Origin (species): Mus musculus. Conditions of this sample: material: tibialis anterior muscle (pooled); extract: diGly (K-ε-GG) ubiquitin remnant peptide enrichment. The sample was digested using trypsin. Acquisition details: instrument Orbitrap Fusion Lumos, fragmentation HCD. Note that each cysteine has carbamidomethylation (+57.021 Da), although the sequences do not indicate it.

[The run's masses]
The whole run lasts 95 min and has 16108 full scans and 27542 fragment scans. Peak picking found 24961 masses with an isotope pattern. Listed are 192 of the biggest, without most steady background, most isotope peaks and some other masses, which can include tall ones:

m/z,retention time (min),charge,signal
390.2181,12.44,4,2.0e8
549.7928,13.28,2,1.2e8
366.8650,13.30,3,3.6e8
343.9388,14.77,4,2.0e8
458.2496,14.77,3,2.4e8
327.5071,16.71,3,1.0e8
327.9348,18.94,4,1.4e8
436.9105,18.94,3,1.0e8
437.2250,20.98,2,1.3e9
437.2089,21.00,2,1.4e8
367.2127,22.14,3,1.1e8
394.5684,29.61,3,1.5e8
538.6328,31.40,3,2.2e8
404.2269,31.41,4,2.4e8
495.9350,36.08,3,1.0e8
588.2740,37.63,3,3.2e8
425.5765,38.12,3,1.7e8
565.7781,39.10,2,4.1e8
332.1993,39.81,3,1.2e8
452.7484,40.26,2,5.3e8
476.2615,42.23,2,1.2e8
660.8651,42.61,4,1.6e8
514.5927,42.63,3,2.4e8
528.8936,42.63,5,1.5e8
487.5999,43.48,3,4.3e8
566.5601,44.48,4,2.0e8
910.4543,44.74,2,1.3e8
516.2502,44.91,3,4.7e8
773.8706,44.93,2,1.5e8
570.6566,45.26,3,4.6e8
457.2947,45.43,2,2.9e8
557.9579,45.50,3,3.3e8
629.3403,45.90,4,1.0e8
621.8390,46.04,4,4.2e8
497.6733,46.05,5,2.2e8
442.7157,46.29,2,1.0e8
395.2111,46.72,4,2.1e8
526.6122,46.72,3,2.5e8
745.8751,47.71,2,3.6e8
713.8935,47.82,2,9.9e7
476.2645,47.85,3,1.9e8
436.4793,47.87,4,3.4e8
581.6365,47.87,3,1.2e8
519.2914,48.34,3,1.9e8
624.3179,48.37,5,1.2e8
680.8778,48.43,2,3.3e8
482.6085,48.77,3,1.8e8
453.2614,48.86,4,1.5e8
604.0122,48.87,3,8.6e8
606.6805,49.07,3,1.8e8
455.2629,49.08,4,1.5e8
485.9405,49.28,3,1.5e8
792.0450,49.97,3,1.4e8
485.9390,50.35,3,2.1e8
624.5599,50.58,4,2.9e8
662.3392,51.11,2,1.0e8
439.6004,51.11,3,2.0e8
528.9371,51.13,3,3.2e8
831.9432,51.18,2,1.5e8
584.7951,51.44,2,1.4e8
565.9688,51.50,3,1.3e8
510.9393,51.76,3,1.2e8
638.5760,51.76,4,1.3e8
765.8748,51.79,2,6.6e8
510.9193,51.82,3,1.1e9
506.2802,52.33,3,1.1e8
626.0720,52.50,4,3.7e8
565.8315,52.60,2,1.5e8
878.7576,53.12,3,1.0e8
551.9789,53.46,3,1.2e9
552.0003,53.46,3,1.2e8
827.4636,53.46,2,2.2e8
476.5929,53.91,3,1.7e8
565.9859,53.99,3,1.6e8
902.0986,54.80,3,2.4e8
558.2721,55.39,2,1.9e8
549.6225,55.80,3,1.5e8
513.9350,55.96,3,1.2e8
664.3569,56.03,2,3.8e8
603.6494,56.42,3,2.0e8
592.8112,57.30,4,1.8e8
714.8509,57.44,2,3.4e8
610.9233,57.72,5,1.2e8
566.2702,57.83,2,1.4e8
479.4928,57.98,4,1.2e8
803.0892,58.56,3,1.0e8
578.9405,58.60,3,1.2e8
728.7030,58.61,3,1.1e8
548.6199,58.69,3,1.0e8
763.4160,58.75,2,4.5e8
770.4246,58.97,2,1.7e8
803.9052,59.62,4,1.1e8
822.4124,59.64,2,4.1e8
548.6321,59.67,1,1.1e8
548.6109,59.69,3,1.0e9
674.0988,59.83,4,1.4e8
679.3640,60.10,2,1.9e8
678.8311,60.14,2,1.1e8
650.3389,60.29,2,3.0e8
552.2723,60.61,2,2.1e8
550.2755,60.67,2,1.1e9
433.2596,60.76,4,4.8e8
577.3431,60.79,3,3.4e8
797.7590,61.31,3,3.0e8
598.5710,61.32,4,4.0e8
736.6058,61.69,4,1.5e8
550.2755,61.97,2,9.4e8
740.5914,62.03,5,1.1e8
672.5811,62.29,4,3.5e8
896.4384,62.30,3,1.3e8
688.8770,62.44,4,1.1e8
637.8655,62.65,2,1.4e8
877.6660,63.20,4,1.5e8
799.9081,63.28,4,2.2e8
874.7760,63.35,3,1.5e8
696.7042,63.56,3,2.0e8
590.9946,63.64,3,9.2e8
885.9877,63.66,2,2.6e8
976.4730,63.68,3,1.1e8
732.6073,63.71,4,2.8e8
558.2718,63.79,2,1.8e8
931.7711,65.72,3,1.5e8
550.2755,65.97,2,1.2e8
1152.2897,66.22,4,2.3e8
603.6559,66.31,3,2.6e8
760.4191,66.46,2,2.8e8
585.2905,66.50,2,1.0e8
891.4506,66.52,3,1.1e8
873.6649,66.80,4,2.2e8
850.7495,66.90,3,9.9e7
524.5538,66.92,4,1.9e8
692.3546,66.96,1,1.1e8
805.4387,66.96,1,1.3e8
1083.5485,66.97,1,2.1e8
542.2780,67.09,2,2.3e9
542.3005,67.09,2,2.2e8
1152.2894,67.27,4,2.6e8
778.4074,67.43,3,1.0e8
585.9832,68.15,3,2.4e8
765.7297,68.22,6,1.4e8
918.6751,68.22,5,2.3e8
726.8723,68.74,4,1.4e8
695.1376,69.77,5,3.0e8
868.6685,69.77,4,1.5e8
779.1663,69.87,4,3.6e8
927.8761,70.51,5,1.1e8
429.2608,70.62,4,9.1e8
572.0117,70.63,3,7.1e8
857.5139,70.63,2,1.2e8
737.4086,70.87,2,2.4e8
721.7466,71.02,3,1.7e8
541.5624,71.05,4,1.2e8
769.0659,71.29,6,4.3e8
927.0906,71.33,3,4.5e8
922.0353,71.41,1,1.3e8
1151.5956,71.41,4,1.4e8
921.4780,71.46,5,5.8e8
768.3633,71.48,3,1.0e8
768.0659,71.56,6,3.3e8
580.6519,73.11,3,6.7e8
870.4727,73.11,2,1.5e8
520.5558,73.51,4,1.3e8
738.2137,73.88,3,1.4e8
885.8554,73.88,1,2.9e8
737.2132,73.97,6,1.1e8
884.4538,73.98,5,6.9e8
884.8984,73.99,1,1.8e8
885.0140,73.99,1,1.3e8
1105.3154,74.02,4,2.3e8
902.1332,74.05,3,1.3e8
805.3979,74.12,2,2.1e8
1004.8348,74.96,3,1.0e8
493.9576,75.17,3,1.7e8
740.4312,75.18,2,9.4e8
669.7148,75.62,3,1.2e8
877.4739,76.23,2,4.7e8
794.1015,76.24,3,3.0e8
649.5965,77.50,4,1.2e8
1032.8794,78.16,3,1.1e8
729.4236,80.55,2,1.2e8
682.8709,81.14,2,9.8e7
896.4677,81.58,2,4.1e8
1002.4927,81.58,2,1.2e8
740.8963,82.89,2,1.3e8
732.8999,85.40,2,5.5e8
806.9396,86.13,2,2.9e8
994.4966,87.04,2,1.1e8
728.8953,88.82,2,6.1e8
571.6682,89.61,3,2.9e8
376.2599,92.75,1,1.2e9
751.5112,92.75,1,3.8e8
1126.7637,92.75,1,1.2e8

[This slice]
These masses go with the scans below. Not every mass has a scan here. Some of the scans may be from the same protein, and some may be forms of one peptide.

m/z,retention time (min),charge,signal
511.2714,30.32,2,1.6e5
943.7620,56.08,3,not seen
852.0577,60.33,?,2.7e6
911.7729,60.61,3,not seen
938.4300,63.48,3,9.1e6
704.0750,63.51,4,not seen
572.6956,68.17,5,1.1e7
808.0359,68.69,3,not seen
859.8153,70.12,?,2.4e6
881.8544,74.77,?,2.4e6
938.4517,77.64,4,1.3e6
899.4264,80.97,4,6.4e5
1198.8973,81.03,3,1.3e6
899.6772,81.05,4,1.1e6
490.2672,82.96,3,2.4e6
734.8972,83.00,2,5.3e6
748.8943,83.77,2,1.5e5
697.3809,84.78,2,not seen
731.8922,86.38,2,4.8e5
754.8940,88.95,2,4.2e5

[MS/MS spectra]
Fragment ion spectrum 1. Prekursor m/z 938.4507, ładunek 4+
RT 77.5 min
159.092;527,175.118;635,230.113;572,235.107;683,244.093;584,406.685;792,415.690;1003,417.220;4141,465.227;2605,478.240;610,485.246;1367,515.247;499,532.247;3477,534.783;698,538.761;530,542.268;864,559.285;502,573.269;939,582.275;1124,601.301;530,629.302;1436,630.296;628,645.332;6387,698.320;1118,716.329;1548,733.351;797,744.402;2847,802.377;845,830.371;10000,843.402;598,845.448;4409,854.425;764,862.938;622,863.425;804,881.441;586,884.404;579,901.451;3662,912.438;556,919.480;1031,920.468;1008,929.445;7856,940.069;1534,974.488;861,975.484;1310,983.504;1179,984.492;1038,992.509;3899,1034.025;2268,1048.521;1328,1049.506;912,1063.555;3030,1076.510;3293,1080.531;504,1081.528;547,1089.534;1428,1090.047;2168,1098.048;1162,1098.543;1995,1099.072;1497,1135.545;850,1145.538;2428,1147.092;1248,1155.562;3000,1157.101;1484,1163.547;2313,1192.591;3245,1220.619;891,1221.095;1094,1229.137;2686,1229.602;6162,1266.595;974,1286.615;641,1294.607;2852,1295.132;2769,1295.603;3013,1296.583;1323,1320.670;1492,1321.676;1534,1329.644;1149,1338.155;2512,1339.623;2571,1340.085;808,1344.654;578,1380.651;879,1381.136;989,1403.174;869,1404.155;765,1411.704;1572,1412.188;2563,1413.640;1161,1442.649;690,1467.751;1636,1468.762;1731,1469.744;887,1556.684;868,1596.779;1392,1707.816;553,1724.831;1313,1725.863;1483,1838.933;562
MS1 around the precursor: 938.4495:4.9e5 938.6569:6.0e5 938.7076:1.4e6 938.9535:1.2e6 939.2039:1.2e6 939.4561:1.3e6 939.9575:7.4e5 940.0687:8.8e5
Possible peptides:
* RAGAEGSSNVFSMFDQTQIQEFKEAFTVIDQNR: 99%
Matched peaks:
y1: 175.118
internal QT: 230.113
internal FS: 235.107
internal DQ: 244.093
b9-H2O++: 406.685
b9++: 415.690
y3: 417.220
b10++: 465.227
b5: 485.246
y4: 532.247
b11++: 538.761
b6: 542.268
b12-H2O++: 573.269
b12++: 582.275
a7: 601.301
b7: 629.302
y5: 645.332
b8-H2O: 698.320
b8: 716.329
y6: 744.402
a9: 802.377
b9: 830.371
y7: 845.448
y14-NH3++: 854.425
y14++: 862.938
y21+++: 863.425
b17-H2O++: 884.404
a10: 901.451
y15++: 919.480
b10: 929.445
y24+++: 974.488
y8-NH3: 975.484
y16++: 983.504
y8: 992.509
y17++: 1034.025
a11: 1048.521
y9: 1063.555
b11: 1076.510
y28+++: 1089.534
y18++: 1098.048
y18++ 13C: 1098.543
a12: 1135.545
b12-H2O: 1145.538
y19++: 1155.562
b12: 1163.547
y10: 1192.591
a13: 1266.595
b13: 1294.607
b13 13C: 1295.603
y11: 1320.670
y11 13C: 1321.676
y22-NH3++: 1329.644
y22++: 1338.155
y23-NH3++: 1403.174
y23++: 1411.704
y12: 1467.751
y12 13C: 1468.762
b15: 1556.684
y13: 1596.779
y14-NH3: 1707.816
y14: 1724.831

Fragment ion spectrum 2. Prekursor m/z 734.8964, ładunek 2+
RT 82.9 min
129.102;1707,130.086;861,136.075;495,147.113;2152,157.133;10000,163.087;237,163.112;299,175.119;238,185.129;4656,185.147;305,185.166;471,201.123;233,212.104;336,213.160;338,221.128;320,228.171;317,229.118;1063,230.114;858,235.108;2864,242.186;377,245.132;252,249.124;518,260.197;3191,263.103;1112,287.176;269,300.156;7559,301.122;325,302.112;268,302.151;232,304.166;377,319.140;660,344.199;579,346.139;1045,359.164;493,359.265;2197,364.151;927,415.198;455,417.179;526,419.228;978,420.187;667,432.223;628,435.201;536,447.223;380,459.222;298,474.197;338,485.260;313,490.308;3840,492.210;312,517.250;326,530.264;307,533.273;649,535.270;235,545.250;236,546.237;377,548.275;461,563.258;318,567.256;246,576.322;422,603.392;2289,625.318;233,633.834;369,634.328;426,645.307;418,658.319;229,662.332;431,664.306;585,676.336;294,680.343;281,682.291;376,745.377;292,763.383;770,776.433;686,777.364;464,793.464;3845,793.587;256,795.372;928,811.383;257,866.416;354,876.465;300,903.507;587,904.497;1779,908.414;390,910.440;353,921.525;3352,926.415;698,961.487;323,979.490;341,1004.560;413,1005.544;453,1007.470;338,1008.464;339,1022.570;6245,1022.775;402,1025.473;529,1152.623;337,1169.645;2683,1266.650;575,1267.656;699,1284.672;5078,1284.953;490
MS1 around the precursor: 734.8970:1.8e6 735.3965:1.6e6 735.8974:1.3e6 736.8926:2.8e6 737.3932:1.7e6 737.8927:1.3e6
Possible peptides:
* ALDFTQW(+3.99)LMVLK: 90%
Matched peaks:
y1-H2O: 129.102
y1-NH3: 130.086
y1: 147.113
a2: 157.133
b2: 185.129
internal VL-CO: 185.166
internal LD-CO: 201.123
internal TQ-H2O: 212.104
internal VL: 213.160
internal FT-CO: 221.128
internal LD: 229.118
internal TQ: 230.114
internal DF-CO: 235.108
y2-H2O: 242.186
internal LM: 245.132
internal FT: 249.124
y2: 260.197
internal DF: 263.103
b3: 300.156
internal W(+3.99)L: 304.166
internal QW(+3.99): 319.140
internal LMV: 344.199
internal DFT-H2O: 346.139
y3: 359.265
internal DFT: 364.151
a4: 419.228
internal TQW(+3.99): 420.187
internal QW(+3.99)L: 432.223
b4: 447.223
y4: 490.308
internal DFTQ: 492.210
b5-H2O: 530.264
internal TQW(+3.99)L: 533.273
b5: 548.275
internal FTQW(+3.99): 567.256
y9-H2O++: 576.322
y5: 603.392
y10-H2O++: 633.834
y10-NH3++: 634.328
b6-H2O: 658.319
b6: 676.336
y6-NH3: 776.433
y6: 793.464
b7: 866.416
y7-NH3: 904.497
y7: 921.525
b8-H2O: 961.487
b8: 979.490
y8-H2O: 1004.560
y8-NH3: 1005.544
y8: 1022.570
y9-NH3: 1152.623
y9: 1169.645
y10-H2O: 1266.650
y10-NH3: 1267.656
y10: 1284.672

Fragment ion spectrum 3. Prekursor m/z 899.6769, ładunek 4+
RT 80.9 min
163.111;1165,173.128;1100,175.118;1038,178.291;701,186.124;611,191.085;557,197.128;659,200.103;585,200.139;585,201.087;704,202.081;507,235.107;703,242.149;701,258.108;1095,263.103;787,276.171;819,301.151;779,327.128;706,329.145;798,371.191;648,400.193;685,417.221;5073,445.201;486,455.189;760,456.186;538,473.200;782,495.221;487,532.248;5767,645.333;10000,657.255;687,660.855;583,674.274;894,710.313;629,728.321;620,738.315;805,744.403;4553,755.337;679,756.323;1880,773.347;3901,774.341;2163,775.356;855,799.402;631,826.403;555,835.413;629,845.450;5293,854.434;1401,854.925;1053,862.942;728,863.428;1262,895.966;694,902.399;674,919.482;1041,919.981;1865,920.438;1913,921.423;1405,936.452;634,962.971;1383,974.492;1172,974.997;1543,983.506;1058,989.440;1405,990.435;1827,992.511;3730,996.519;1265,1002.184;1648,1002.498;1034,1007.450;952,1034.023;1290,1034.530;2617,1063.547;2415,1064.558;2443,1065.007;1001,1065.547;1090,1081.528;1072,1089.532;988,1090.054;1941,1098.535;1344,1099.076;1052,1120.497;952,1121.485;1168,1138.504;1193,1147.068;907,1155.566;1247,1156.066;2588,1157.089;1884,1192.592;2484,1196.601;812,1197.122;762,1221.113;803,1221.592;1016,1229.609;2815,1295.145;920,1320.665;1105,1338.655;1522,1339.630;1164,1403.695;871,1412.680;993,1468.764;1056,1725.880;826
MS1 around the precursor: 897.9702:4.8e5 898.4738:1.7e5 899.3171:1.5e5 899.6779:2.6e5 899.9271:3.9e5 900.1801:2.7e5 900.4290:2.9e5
Possible peptides:
* AGAEGSSNVFSMFDQTQIQEFKEAFTVIDQNR as its M+1 isotope: 50%
* AGAEGSSNVFSMFDQ(+0.98)TQIQEFKEAFTVIDQNR: 25%
* AGAEGSSNVFSMFDQTQIQ(+0.98)EFKEAFTVIDQNR: 10%
Matched peaks for the leading candidate:
y1: 175.118
b3: 200.103
internal AE: 201.087
internal SN: 202.081
internal FS: 235.107
internal QI: 242.149
internal QE: 258.108
internal FD: 263.103
internal FK: 276.171
a4: 301.151
b4: 329.145
internal IQE: 371.191
y3-NH3: 400.193
y3: 417.221
b6-H2O: 455.189
b6: 473.200
y4: 532.248
y5: 645.333
b8-NH3: 657.255
y11++: 660.855
b8: 674.274
y6: 744.403
b9-H2O: 755.337
b9-NH3: 756.323
b9: 773.347
y7: 845.450
y14-NH3++: 854.434
y14++: 862.942
y21+++: 863.428
b10-H2O: 902.399
y15++: 919.482
y15++ 13C: 919.981
y24+++: 974.492
y16-NH3++: 974.997
y16++: 983.506
b11-H2O: 989.440
b11-NH3: 990.435
y8: 992.511
b11: 1007.450
y17++: 1034.023
y17++ 13C: 1034.530
y9: 1063.547
y9 13C: 1064.558
y28+++: 1089.532
b12: 1138.504
y19-NH3++: 1147.068
y19++: 1155.566
y19++ 13C: 1156.066
y10: 1192.592
y11: 1320.665

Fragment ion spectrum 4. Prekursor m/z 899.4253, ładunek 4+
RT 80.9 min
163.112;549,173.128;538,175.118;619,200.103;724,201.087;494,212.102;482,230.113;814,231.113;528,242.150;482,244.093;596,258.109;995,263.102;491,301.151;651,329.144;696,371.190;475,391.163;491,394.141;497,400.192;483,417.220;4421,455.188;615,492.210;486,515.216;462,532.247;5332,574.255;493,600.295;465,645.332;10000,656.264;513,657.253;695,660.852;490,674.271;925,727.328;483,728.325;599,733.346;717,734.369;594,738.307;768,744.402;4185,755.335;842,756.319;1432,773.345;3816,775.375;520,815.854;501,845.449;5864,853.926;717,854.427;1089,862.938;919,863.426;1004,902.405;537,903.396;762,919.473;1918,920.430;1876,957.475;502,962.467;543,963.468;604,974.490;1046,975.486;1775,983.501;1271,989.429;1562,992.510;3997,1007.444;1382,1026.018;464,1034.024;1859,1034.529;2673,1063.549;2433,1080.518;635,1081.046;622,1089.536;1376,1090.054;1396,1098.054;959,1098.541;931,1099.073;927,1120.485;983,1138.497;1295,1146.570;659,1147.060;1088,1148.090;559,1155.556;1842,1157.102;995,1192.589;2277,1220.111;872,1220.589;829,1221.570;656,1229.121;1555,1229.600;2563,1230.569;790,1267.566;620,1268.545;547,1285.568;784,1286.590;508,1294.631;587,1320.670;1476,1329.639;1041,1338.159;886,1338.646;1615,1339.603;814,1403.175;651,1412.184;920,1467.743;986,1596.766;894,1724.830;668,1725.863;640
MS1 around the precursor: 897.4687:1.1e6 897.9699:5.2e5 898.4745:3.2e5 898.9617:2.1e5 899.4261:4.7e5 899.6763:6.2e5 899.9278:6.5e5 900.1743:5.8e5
Relative to scan 1, the neutral mass is about 156.10 Da lighter. The peaks in common include that scan's y16++, y17++, y18++, y19++, y21+++, y22++, y24+++ and y28+++. Shifted by that mass: scan 1's b5 to 329.144 (b4 here), b9 to 674.271 (b8 here), b10 to 773.345 (b9 here), b12 to 1007.444 (b11 here), b13 to 1138.497 (b12 here).
Possible peptides:
* AGAEGSSNVFSMFDQTQIQEFKEAFTVIDQNR: 99%
Matched peaks:
y1: 175.118
b3: 200.103
internal AE: 201.087
internal QT-H2O: 212.102
internal QT: 230.113
internal QI: 242.150
internal DQ: 244.093
internal QE: 258.109
internal FD: 263.102
a4: 301.151
b4: 329.144
internal IQE: 371.190
internal FDQ: 391.163
internal MFD: 394.141
y3-NH3: 400.192
y3: 417.220
b6-H2O: 455.188
internal FDQT: 492.210
y4-NH3: 515.216
y4: 532.247
y5: 645.332
b8-H2O: 656.264
b8-NH3: 657.253
y11++: 660.852
b8: 674.271
y12++: 734.369
y6: 744.402
b9-H2O: 755.335
b9-NH3: 756.319
b9: 773.345
y7: 845.449
y14-H2O++: 853.926
y14-NH3++: 854.427
y14++: 862.938
y21+++: 863.426
b10-H2O: 902.405
b10-NH3: 903.396
y15++: 919.473
y24+++: 974.490
y8-NH3: 975.486
y16++: 983.501
b11-H2O: 989.429
y8: 992.510
b11: 1007.444
y17++: 1034.024
y17++ 13C: 1034.529
y9: 1063.549
y28+++: 1089.536
y18++: 1098.054
b12-H2O: 1120.485
b12: 1138.497
y19-H2O++: 1146.570
y19-NH3++: 1147.060
y19++: 1155.556
y10: 1192.589
y20-H2O++: 1220.111
y20-NH3++: 1220.589
y20++: 1229.121
b13-H2O: 1267.566
b13-NH3: 1268.545
b13: 1285.568
y21++: 1294.631
y11: 1320.670
y22-NH3++: 1329.639
y22++: 1338.159
y23-NH3++: 1403.175
y12: 1467.743
y27-NH3++: 1596.766
y14: 1724.830

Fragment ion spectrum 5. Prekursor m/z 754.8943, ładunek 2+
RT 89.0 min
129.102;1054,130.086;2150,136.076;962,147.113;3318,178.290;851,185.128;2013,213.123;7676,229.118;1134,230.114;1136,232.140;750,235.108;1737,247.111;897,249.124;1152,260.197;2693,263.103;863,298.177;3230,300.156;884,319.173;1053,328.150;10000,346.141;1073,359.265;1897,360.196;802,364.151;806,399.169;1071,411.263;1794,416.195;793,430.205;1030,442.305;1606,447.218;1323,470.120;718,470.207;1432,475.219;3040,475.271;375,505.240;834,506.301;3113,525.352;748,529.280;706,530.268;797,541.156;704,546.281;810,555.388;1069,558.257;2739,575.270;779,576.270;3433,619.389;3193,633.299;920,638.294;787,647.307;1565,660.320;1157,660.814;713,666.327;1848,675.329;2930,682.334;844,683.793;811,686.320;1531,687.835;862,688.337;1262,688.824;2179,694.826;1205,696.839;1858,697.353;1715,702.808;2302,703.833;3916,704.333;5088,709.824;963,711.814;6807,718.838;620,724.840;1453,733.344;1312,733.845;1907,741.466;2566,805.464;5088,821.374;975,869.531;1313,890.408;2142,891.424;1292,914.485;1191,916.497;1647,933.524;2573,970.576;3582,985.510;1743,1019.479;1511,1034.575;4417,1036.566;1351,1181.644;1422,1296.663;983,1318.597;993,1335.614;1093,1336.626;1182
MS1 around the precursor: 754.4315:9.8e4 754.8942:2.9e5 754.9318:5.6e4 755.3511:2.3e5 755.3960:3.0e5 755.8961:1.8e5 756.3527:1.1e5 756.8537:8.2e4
Compared with scan 2, the neutral mass is about 40.00 Da heavier. The peaks in common include scan 2's y1, y2 and y3.
Possible peptides:
* (+27.99)-ALDFTQWLM(+15.99)VLK: 90%
Matched peaks:
y1-H2O: 129.102
y1-NH3: 130.086
y1: 147.113
a2: 185.128
b2: 213.123
internal LD: 229.118
internal TQ: 230.114
internal DF-CO: 235.108
internal M(+15.99)V: 247.111
internal FT: 249.124
y2: 260.197
internal DF: 263.103
a3: 300.156
b3: 328.150
internal DFT-H2O: 346.141
y3: 359.265
internal LM(+15.99)V: 360.196
internal DFT: 364.151
internal TQW: 416.195
y4-CH4SO: 442.305
b4: 475.219
y4: 506.301
internal TQWL: 529.280
y5-CH4SO: 555.388
b5-H2O: 558.257
b5: 576.270
y5: 619.389
b6-H2O: 686.320
b6: 704.333
y6-CH4SO: 741.466
y6: 805.464
y7-CH4SO: 869.531
b7: 890.408
y7-NH3: 916.497
y7: 933.524
y8-CH4SO: 970.576
y8: 1034.575
y9: 1181.644
y10: 1296.663

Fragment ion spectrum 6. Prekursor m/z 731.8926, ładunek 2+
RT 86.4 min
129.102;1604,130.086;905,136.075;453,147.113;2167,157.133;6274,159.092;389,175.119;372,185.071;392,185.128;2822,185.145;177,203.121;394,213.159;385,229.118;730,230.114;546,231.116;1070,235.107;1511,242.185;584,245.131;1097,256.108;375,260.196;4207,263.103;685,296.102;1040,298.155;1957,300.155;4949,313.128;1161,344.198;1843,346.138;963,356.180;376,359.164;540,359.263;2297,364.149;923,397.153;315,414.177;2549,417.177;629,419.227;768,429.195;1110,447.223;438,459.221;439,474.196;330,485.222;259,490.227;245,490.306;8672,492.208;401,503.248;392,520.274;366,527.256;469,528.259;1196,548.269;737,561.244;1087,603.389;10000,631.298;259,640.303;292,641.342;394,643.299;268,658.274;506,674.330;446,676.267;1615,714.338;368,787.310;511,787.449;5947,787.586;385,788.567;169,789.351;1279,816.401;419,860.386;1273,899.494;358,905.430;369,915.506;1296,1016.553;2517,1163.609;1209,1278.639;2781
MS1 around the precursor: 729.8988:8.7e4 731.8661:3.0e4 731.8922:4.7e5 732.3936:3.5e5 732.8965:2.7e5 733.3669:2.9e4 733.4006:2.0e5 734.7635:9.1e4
Possible peptides: unassigned

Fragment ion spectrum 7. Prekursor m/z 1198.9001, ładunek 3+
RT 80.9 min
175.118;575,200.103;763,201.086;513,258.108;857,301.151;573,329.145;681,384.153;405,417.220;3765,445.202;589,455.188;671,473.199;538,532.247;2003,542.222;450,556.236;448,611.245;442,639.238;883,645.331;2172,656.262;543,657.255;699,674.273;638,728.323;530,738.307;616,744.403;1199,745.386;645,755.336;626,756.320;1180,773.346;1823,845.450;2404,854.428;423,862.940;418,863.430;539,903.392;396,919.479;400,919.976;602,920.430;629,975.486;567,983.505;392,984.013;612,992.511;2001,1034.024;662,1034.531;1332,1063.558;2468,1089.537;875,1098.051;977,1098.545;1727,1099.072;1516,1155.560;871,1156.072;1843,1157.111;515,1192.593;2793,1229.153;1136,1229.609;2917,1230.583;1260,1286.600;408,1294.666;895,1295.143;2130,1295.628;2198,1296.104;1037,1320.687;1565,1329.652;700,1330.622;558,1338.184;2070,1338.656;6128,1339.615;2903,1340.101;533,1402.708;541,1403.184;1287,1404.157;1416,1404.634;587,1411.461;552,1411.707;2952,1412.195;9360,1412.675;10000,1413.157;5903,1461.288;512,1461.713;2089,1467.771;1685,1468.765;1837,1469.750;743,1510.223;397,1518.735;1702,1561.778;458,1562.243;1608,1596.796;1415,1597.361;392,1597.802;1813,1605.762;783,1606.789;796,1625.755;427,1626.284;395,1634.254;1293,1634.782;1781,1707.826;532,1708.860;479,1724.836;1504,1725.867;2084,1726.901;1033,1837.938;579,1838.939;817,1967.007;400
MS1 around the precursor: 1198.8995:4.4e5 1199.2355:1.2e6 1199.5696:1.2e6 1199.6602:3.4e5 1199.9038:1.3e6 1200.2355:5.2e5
The same neutral mass as scan 4, at another charge and at about the same time. Shared peaks include that scan's y12, y14, y14++, y15++, y16++, y17++, y18++ and y19++.
Possible peptides:
* AGAEGSSNVFSMFDQTQIQEFKEAFTVIDQNR: 99%
Matched peaks:
y1: 175.118
b3: 200.103
internal GAE: 258.108
a4: 301.151
b4: 329.145
y3: 417.220
a6: 445.202
b6-H2O: 455.188
b6: 473.199
y4: 532.247
b7-H2O: 542.222
y5: 645.331
b8-H2O: 656.262
b8-NH3: 657.255
b8: 674.273
y6: 744.403
b9-H2O: 755.336
b9-NH3: 756.320
b9: 773.346
y7: 845.450
y14-NH3++: 854.428
y14++: 862.940
b10-NH3: 903.392
y15++: 919.479
y15++ 13C: 919.976
y8-NH3: 975.486
y16++: 983.505
y16++ 13C: 984.013
y8: 992.511
y17++: 1034.024
y17++ 13C: 1034.531
y9: 1063.558
y18-NH3++: 1089.537
y18++: 1098.051
y18++ 13C: 1098.545
y19++: 1155.560
y19++ 13C: 1156.072
y10: 1192.593
y11: 1320.687
y22-NH3++: 1329.652
y23-NH3++: 1403.184
y12: 1467.771
y12 13C: 1468.765
y13: 1596.796
y13 13C: 1597.802
y14-NH3: 1707.826
y14: 1724.836
y15: 1837.938
y15 13C: 1838.939

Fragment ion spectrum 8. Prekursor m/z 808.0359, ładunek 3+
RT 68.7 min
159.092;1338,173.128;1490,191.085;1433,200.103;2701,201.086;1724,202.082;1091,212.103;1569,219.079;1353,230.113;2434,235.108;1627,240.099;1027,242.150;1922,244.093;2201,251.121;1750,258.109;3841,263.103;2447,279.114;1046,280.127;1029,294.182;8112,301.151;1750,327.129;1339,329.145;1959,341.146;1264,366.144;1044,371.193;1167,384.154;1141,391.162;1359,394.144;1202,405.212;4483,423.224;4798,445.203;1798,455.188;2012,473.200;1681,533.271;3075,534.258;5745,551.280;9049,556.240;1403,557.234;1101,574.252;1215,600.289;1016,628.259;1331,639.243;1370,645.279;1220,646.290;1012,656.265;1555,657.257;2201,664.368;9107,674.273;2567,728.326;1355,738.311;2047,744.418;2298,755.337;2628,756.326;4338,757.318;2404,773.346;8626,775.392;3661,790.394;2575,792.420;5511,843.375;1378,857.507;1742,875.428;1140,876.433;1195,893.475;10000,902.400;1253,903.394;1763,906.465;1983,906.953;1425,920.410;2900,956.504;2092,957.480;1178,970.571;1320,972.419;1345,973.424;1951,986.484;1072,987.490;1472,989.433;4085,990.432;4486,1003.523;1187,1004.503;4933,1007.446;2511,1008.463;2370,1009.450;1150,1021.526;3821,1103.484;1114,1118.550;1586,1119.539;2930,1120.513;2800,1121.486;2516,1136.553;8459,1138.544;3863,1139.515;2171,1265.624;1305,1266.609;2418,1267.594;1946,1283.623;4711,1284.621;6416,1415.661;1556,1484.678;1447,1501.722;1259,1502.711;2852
Possible peptides:
* AGAEGSSNVFSMFDQTQIQEFK as its M+1 isotope: 90%
Matched peaks:
internal SM-CO: 191.085
b3: 200.103
internal AE: 201.086
internal SN: 202.082
internal QT-H2O: 212.103
internal SM: 219.079
internal QT: 230.113
internal FS: 235.108
internal QE-H2O: 240.099
internal QI: 242.150
internal DQ: 244.093
internal MF-CO: 251.121
internal QE: 258.109
internal FD: 263.103
internal MF: 279.114
y2: 294.182
a4: 301.151
b4: 329.145
internal IQE: 371.193
internal FDQ: 391.162
internal MFD: 394.144
y3-H2O: 405.212
y3: 423.224
a6: 445.203
b6-H2O: 455.188
b6: 473.200
y4-H2O: 533.271
y4-NH3: 534.258
y4: 551.280
b8-H2O: 656.265
b8-NH3: 657.257
y5: 664.368
b8: 674.273
b9-H2O: 755.337
b9-NH3: 756.326
b9: 773.346
y6-NH3: 775.392
y6: 792.420
y7-NH3: 876.433
y7: 893.475
b10-H2O: 902.400
b10-NH3: 903.394
b10: 920.410
b11-H2O: 989.433
b11-NH3: 990.432
y8-H2O: 1003.523
y8-NH3: 1004.503
b11: 1007.446
y8: 1021.526
y9-H2O: 1118.550
y9-NH3: 1119.539
y9: 1136.553
y10-H2O: 1265.624
y10-NH3: 1266.609
y10: 1283.623
y10 13C: 1284.621
y12-NH3: 1484.678
y12: 1501.722

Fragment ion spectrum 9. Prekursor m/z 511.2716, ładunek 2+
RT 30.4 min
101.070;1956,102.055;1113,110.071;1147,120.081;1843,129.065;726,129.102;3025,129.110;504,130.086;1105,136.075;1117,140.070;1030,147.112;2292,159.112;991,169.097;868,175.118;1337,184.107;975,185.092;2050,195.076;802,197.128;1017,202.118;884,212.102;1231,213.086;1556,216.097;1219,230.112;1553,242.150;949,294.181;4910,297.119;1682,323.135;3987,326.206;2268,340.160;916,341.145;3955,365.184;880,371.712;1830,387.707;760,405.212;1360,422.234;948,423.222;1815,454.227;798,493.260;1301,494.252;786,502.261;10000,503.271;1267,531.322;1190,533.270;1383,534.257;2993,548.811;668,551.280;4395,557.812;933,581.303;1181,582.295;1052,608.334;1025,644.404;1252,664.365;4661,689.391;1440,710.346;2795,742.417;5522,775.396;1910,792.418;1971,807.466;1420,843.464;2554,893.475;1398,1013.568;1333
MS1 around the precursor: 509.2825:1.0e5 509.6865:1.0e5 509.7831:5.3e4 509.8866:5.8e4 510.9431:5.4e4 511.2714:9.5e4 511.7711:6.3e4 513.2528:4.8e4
Possible peptides:
* QTQIQEFK: 99%
Matched peaks:
a1: 101.070
E immonium: 102.055
F immonium: 120.081
y1-H2O: 129.102
y1-NH3: 130.086
y1: 147.112
a2: 202.118
b2-H2O: 212.102
b2-NH3: 213.086
b2: 230.112
internal QI: 242.150
y2: 294.181
b3-H2O: 340.160
b3-NH3: 341.145
y6-H2O++: 387.707
y3-H2O: 405.212
y3: 423.222
b4-NH3: 454.227
precursor-H2O++: 502.261
y4-H2O: 533.270
y4-NH3: 534.257
y4: 551.280
b5-H2O: 581.303
b5-NH3: 582.295
y5: 664.365
b6-H2O: 710.346
y6-NH3: 775.396
y6: 792.418
y7: 893.475

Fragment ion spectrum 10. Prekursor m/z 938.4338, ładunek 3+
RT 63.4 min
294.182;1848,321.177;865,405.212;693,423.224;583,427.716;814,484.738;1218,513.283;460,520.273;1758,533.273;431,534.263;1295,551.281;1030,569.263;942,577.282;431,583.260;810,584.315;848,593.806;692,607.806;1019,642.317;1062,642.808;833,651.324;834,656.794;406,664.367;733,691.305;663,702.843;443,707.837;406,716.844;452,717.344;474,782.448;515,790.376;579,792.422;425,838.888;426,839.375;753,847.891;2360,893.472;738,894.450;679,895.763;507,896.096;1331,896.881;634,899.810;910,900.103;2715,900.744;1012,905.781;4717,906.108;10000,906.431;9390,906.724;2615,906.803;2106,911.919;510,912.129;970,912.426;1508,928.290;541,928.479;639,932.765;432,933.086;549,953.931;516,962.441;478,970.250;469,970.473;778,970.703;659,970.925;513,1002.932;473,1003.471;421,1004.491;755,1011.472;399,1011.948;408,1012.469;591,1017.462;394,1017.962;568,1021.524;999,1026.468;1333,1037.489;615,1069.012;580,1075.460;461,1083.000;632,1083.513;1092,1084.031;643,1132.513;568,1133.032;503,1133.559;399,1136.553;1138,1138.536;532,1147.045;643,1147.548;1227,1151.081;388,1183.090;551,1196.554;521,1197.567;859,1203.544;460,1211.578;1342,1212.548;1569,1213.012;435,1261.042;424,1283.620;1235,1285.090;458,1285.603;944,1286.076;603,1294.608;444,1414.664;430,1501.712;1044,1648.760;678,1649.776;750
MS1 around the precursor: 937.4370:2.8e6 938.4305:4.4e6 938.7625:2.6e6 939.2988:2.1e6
Compared with scan 9, the neutral mass is about 1791.75 Da heavier. Shared peaks include scan 9's y2, y3, y4, y5, y6 and y7.
Possible peptides:
* RRAGAEGSS(+79.97)NVFSMFDQTQIQEFK: 60%
* RRAGAEGS(+79.97)SNVFSMFDQTQIQEFK: 25%
Matched peaks for the leading candidate:
y2: 294.182
b6++: 321.177
y3-H2O: 405.212
y3: 423.224
b9-H3PO4++: 427.716
b10-H3PO4++: 484.738
y4-H2O: 533.273
y4-NH3: 534.263
y4: 551.281
b11++: 583.260
b12-H3PO4++: 607.806
y10++: 642.317
b13-H3PO4++: 651.324
b12++: 656.794
y5: 664.367
b13-H2O++: 691.305
y11++: 707.837
b14-H3PO4++: 716.844
b14-H3PO4++ 13C: 717.344
b15-H3PO4++: 790.376
y6: 792.422
b15++: 839.375
b16-H3PO4++: 847.891
y7: 893.472
b16++: 896.881
precursor-H3PO4+++: 905.781
precursor-H3PO4+++ 13C: 906.108
b17-H3PO4++: 911.919
precursor-NH3+++: 932.765
b18-H3PO4++: 962.441
b18-NH3++: 1002.932
y8-NH3: 1004.491
y8: 1021.524
b19-H3PO4++: 1026.468
b19++: 1075.460
b20-H3PO4++: 1083.000
y9: 1136.553
b21-H3PO4++: 1147.045
b21-H3PO4++ 13C: 1147.548
b22-H3PO4++: 1211.578
y10: 1283.620
b23-H3PO4++: 1285.090
b23-H3PO4++ 13C: 1285.603
y11: 1414.664
y12: 1501.712
y13: 1648.760
y13 13C: 1649.776

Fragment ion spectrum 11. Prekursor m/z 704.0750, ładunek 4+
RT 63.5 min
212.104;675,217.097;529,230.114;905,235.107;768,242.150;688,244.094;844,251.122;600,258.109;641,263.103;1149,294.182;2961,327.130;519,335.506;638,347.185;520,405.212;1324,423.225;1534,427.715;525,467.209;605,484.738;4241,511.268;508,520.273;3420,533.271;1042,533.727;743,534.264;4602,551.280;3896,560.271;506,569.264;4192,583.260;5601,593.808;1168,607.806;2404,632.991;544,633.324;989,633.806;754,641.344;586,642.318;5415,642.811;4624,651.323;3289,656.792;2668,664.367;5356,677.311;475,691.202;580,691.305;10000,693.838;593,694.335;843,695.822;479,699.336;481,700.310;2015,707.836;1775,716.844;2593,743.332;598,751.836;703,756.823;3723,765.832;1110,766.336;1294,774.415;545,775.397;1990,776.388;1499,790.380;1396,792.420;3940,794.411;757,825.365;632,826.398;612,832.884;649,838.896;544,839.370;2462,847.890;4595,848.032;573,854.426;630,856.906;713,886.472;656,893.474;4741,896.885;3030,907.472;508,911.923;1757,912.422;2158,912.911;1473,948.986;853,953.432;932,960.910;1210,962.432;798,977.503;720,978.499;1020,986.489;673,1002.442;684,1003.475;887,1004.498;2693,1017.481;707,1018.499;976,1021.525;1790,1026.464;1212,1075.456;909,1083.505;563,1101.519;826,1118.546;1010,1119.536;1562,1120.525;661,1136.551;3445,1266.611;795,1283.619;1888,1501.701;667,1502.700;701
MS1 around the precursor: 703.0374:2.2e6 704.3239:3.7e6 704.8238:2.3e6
Compared with scan 9, the neutral mass is about 1791.74 Da heavier. The peaks in common include scan 9's y2, y3, y4, y5, y6 and y7.
Possible peptides:
* RRAGAEGS(+79.97)SNVFSMFDQTQIQEFK: 65%
* RRAGAEGSS(+79.97)NVFSMFDQTQIQEFK: 30%
Matched peaks for the leading candidate:
internal QT-H2O: 212.104
internal FS-H2O: 217.097
internal QT: 230.114
internal FS: 235.107
internal QI: 242.150
internal DQ: 244.094
internal QE: 258.109
internal FD: 263.103
y2: 294.182
y3-H2O: 405.212
y3: 423.225
b9-H3PO4++: 427.715
b13+++: 467.209
b10-H3PO4++: 484.738
y8++: 511.268
y4-H2O: 533.271
b10++: 533.727
y4-NH3: 534.264
y4: 551.280
y9-NH3++: 560.271
b11++: 583.260
b12-H3PO4++: 607.806
y10-H2O++: 633.324
y10-NH3++: 633.806
b6: 641.344
y10++: 642.318
b13-H3PO4++: 651.323
b12++: 656.792
y5: 664.367
b13-H2O++: 691.305
y11-NH3++: 699.336
b13++: 700.310
y11++: 707.836
b14-H3PO4++: 716.844
b14-H2O++: 756.823
b14++: 765.832
b14++ 13C: 766.336
y6-H2O: 774.415
y6-NH3: 775.397
b15-H3PO4++: 790.380
y6: 792.420
b15++: 839.370
b16-H3PO4++: 847.890
b9-H3PO4: 854.426
y7: 893.474
b16++: 896.885
b17-H3PO4++: 911.923
b17-H3PO4++ 13C: 912.422
b17++: 960.910
b18-H3PO4++: 962.432
b18-H2O++: 1002.442
y8-NH3: 1004.498
y8: 1021.525
b19-H3PO4++: 1026.464
b19++: 1075.456
y9-H2O: 1118.546
y9-NH3: 1119.536
y9: 1136.551
y10-NH3: 1266.611
y10: 1283.619
y12: 1501.701
y12 13C: 1502.700

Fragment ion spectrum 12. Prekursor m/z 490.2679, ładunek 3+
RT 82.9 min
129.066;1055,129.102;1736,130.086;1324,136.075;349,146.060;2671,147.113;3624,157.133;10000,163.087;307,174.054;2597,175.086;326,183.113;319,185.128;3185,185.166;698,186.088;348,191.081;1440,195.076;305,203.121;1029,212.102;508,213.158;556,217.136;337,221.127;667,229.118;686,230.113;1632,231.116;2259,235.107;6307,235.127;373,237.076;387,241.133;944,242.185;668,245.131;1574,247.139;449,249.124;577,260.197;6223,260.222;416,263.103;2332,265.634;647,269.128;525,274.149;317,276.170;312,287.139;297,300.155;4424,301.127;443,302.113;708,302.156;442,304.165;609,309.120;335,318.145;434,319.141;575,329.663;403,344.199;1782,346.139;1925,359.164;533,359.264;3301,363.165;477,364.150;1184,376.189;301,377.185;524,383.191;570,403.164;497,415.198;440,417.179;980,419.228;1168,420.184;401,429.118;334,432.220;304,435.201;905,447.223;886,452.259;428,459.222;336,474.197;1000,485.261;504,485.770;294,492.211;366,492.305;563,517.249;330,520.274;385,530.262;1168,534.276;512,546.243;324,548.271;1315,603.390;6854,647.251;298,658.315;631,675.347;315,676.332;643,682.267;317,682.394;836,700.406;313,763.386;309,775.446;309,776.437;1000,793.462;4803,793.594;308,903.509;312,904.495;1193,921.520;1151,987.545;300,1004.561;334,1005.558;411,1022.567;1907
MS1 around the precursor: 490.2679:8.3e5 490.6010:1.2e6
Same neutral mass as scan 2, in a different charge state and at about the same time. The peaks in common include that scan's b6, y1, y2, y3, y5, y6, y7 and y8.
Possible peptides:
* ALDFTQW(+3.99)LMVLK: 90%
Matched peaks:
y1-H2O: 129.102
y1-NH3: 130.086
y1: 147.113
a2: 157.133
b2: 185.128
internal VL-CO: 185.166
internal MV-CO: 203.121
internal TQ-H2O: 212.102
internal VL: 213.158
internal LM-CO: 217.136
internal FT-CO: 221.127
internal LD: 229.118
internal TQ: 230.113
internal MV: 231.116
internal DF-CO: 235.107
y2-H2O: 242.185
internal LM: 245.131
internal FT: 249.124
y2: 260.197
internal DF: 263.103
internal W(+3.99)L-CO: 276.170
b3: 300.155
internal W(+3.99)L: 304.165
internal QW(+3.99): 319.141
internal LMV: 344.199
internal DFT-H2O: 346.139
y3: 359.264
internal DFT: 364.150
internal LDF: 376.189
a4: 419.228
internal TQW(+3.99): 420.184
b4: 447.223
internal DFTQ: 492.211
a5: 520.274
b5-H2O: 530.262
internal W(+3.99)LMV: 534.276
b5: 548.271
y5: 603.390
b6-H2O: 658.315
b6: 676.332
y6-NH3: 776.437
y6: 793.462
y7-NH3: 904.495
y7: 921.520
y8-H2O: 1004.561
y8-H2O 13C: 1005.558
y8: 1022.567

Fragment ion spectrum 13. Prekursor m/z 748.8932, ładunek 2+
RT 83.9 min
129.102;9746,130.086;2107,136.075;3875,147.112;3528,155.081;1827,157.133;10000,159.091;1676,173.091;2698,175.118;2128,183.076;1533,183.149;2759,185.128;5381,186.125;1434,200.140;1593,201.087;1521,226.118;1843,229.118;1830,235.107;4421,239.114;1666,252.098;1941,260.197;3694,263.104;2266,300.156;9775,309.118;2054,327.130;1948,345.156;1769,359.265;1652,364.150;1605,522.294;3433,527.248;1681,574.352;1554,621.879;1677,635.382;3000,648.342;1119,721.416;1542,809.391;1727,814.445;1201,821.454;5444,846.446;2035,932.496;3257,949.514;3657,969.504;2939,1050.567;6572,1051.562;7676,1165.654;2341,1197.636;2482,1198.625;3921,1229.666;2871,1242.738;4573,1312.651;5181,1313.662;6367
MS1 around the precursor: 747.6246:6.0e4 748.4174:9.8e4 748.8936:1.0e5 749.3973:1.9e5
Relative to scan 12, the neutral mass is about 27.99 Da heavier. Shared peaks include that scan's b2, b3, y1, y2 and y3. Moved by the same mass: that scan's y6 to 821.454, y7 to 949.514, y8 to 1050.567.
Possible peptides:
* ALDFTQWLM(+31.99)VLK: 90%
Matched peaks:
y1-H2O: 129.102
y1-NH3: 130.086
y1: 147.112
a2: 157.133
W immonium: 159.091
b2: 185.128
internal LD: 229.118
internal DF-CO: 235.107
y2: 260.197
internal DF: 263.104
b3: 300.156
y3: 359.265
internal DFT: 364.150
y4: 522.294
y5: 635.382
y6: 821.454
y7-NH3: 932.496
y7: 949.514
y8: 1050.567
y8 13C: 1051.562
y9: 1197.636
y10: 1312.651
y10 13C: 1313.662

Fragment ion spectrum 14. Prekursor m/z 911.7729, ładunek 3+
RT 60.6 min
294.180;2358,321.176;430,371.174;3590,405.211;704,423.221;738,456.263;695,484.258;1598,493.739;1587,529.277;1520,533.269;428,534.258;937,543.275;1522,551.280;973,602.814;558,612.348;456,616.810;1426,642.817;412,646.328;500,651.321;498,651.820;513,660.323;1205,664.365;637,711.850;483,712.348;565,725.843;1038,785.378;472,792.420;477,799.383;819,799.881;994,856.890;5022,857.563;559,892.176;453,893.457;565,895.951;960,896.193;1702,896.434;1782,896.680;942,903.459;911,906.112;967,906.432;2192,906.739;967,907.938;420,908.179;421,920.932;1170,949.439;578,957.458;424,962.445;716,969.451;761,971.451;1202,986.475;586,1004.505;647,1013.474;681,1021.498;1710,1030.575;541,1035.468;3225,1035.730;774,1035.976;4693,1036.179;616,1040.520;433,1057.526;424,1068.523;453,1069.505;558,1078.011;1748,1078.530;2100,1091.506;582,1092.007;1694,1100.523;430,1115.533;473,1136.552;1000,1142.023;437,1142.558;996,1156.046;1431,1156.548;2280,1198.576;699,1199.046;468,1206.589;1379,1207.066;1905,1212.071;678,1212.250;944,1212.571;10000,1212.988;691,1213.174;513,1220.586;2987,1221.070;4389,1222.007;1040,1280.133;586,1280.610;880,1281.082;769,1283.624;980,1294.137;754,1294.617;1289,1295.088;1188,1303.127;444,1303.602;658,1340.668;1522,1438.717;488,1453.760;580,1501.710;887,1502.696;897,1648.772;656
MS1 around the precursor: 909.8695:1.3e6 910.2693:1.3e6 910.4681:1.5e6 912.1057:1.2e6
Against scan 9, this peptide measures about 1711.77 Da heavier. Shared peaks include that scan's y2, y3, y4, y5, y6 and y7.
Possible peptides:
* RRAGAEGSSNVFSMFDQTQIQEFK: 99%
Matched peaks:
y2: 294.180
b6++: 321.176
y3-H2O: 405.211
y3: 423.221
b10++: 493.739
y4-H2O: 533.269
y4-NH3: 534.258
b11++: 543.275
y4: 551.280
b12++: 616.810
b13-H2O++: 651.321
b13-NH3++: 651.820
b13++: 660.323
y5: 664.365
b14++: 725.843
y6: 792.420
b15++: 799.383
b15++ 13C: 799.881
b16++: 856.890
y7: 893.457
b17++: 920.932
b18-H2O++: 962.445
b10-NH3: 969.451
b18++: 971.451
b10: 986.475
y8-NH3: 1004.505
b19++: 1035.468
b19++ 13C: 1035.976
b11-NH3: 1068.523
b20++: 1092.007
y9: 1136.552
b21++: 1156.046
b21++ 13C: 1156.548
b22-NH3++: 1212.071
y10: 1283.624
y12: 1501.710
y13: 1648.772

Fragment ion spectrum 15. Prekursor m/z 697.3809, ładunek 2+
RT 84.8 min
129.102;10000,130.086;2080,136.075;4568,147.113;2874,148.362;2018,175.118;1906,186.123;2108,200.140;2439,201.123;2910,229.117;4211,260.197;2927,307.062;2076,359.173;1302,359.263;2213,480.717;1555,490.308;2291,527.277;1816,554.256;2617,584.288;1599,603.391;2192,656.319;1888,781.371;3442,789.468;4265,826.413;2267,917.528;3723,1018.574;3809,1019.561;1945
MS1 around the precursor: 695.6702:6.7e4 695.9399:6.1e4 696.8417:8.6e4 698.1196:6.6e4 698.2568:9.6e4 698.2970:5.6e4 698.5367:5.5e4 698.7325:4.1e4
Against scan 2, the neutral mass is about 75.03 Da lighter. The peaks in common include scan 2's y1, y2, y3, y4 and y5.
Possible peptides:
* LDFTQWLMVLK: 99%
Matched peaks:
y1-H2O: 129.102
y1-NH3: 130.086
y1: 147.113
a2: 201.123
b2: 229.117
y2: 260.197
y3: 359.263
y4: 490.308
y5: 603.391
y6: 789.468
y7: 917.528
y8: 1018.574

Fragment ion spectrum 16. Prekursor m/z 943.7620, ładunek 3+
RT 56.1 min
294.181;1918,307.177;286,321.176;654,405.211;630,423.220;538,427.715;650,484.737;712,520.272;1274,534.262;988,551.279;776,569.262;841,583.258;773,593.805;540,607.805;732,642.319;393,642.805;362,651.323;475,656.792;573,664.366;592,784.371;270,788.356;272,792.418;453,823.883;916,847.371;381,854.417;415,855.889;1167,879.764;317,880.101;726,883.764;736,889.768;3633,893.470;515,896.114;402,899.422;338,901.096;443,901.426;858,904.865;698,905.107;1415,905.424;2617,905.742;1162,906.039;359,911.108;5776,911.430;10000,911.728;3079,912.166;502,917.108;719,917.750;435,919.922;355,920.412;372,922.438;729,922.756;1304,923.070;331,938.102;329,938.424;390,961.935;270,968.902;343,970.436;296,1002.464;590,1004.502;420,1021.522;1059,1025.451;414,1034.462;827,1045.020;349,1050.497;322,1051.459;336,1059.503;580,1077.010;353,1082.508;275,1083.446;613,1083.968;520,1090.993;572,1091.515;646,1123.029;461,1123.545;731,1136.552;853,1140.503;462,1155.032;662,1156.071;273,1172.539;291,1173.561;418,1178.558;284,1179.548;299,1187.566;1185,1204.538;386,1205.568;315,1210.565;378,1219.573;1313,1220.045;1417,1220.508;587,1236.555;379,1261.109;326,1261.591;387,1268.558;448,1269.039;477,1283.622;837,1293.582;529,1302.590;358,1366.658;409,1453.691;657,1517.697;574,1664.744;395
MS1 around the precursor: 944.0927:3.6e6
Compared with scan 14, the neutral mass is about 95.97 Da heavier. Shared peaks include scan 14's y2, y3, y4, y5, y6, y7, y9 and y10. Moved by the same mass, divided by the ion's charge: that scan's b15++ to 847.371, b16++ to 904.865, b17++ to 968.902, b19++ to 1083.446.
Possible peptides:
* RRAGAEGSS(+79.97)NVFSM(+15.99)FDQTQIQEFK: 75%
* RRAGAEGS(+79.97)SNVFSM(+15.99)FDQTQIQEFK: 25%
Matched peaks for the leading candidate:
y2: 294.181
b6++: 321.176
y3-H2O: 405.211
y3: 423.220
b9-H3PO4++: 427.715
b10-H3PO4++: 484.737
y4-NH3: 534.262
y4: 551.279
b11++: 583.258
b12-H3PO4++: 607.805
y10++: 642.319
b13-H3PO4++: 651.323
b12++: 656.792
y5: 664.366
y6: 792.418
y13-H2O++: 823.883
b15++: 847.371
b9-H3PO4: 854.417
b16-H3PO4++: 855.889
y7: 893.470
b16++: 904.865
precursor-H3PO4+++: 911.108
b17-H3PO4++: 919.922
precursor-NH3+++: 938.102
b17++: 968.902
b18-H3PO4++: 970.436
y8-NH3: 1004.502
y8: 1021.522
b19-H3PO4++: 1034.462
b19++: 1083.446
b20-H3PO4++: 1090.993
y9: 1136.552
b21-H3PO4++: 1155.032
b22-H3PO4++: 1219.573
b22++: 1268.558
y10: 1283.622
y11-CH4SO: 1366.658
y12-CH4SO: 1453.691
y12: 1517.697
y13: 1664.744

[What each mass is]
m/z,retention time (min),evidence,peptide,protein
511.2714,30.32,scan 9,QTQIQEFK,Myl11 (or a close relative)
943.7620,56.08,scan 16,RRAGAEGSS(+79.97)NVFSM(+15.99)FDQTQIQEFK (site uncertain),Myl11
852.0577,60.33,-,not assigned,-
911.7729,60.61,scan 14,RRAGAEGSSNVFSMFDQTQIQEFK,Myl11
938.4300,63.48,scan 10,RRAGAEGSS(+79.97)NVFSMFDQTQIQEFK (site uncertain),Myl11
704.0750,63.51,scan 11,RRAGAEGS(+79.97)SNVFSMFDQTQIQEFK (site uncertain),Myl11
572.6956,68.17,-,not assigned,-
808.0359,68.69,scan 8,AGAEGSSNVFSMFDQTQIQEFK as its M+1 isotope,Myl11
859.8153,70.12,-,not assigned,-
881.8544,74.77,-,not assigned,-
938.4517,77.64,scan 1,RAGAEGSSNVFSMFDQTQIQEFKEAFTVIDQNR,Myl11
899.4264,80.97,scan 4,AGAEGSSNVFSMFDQTQIQEFKEAFTVIDQNR,Myl11
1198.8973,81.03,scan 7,AGAEGSSNVFSMFDQTQIQEFKEAFTVIDQNR,Myl11
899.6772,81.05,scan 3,AGAEGSSNVFSMFDQTQIQEFKEAFTVIDQNR as its M+1 isotope (modification uncertain),Myl11
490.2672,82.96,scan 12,ALDFTQW(+3.99)LMVLK,Atp2a1
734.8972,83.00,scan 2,ALDFTQW(+3.99)LMVLK,Atp2a1
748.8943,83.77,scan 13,ALDFTQWLM(+31.99)VLK,Atp2a1
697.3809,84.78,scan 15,LDFTQWLMVLK,Atp2a1
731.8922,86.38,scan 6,not assigned,-
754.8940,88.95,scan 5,(+27.99)-ALDFTQWLM(+15.99)VLK,Atp2a1

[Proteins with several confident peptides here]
- Scans 1, 3, 4, 7, 8, 9, 10, 11, 14 and 16: 5 peptides of Myosin regulatory light chain 11 (Myl11, P97457). These scans cover residues 8-41 of its 169 residues. 1 of the peptides could also come from a close relative.
- Scans 2, 5, 12, 13 and 15: 2 peptides of Sarcoplasmic/endoplasmic reticulum calcium ATPase 1 (Atp2a1, Q8R429). These scans cover residues 961-972 of its 994 residues.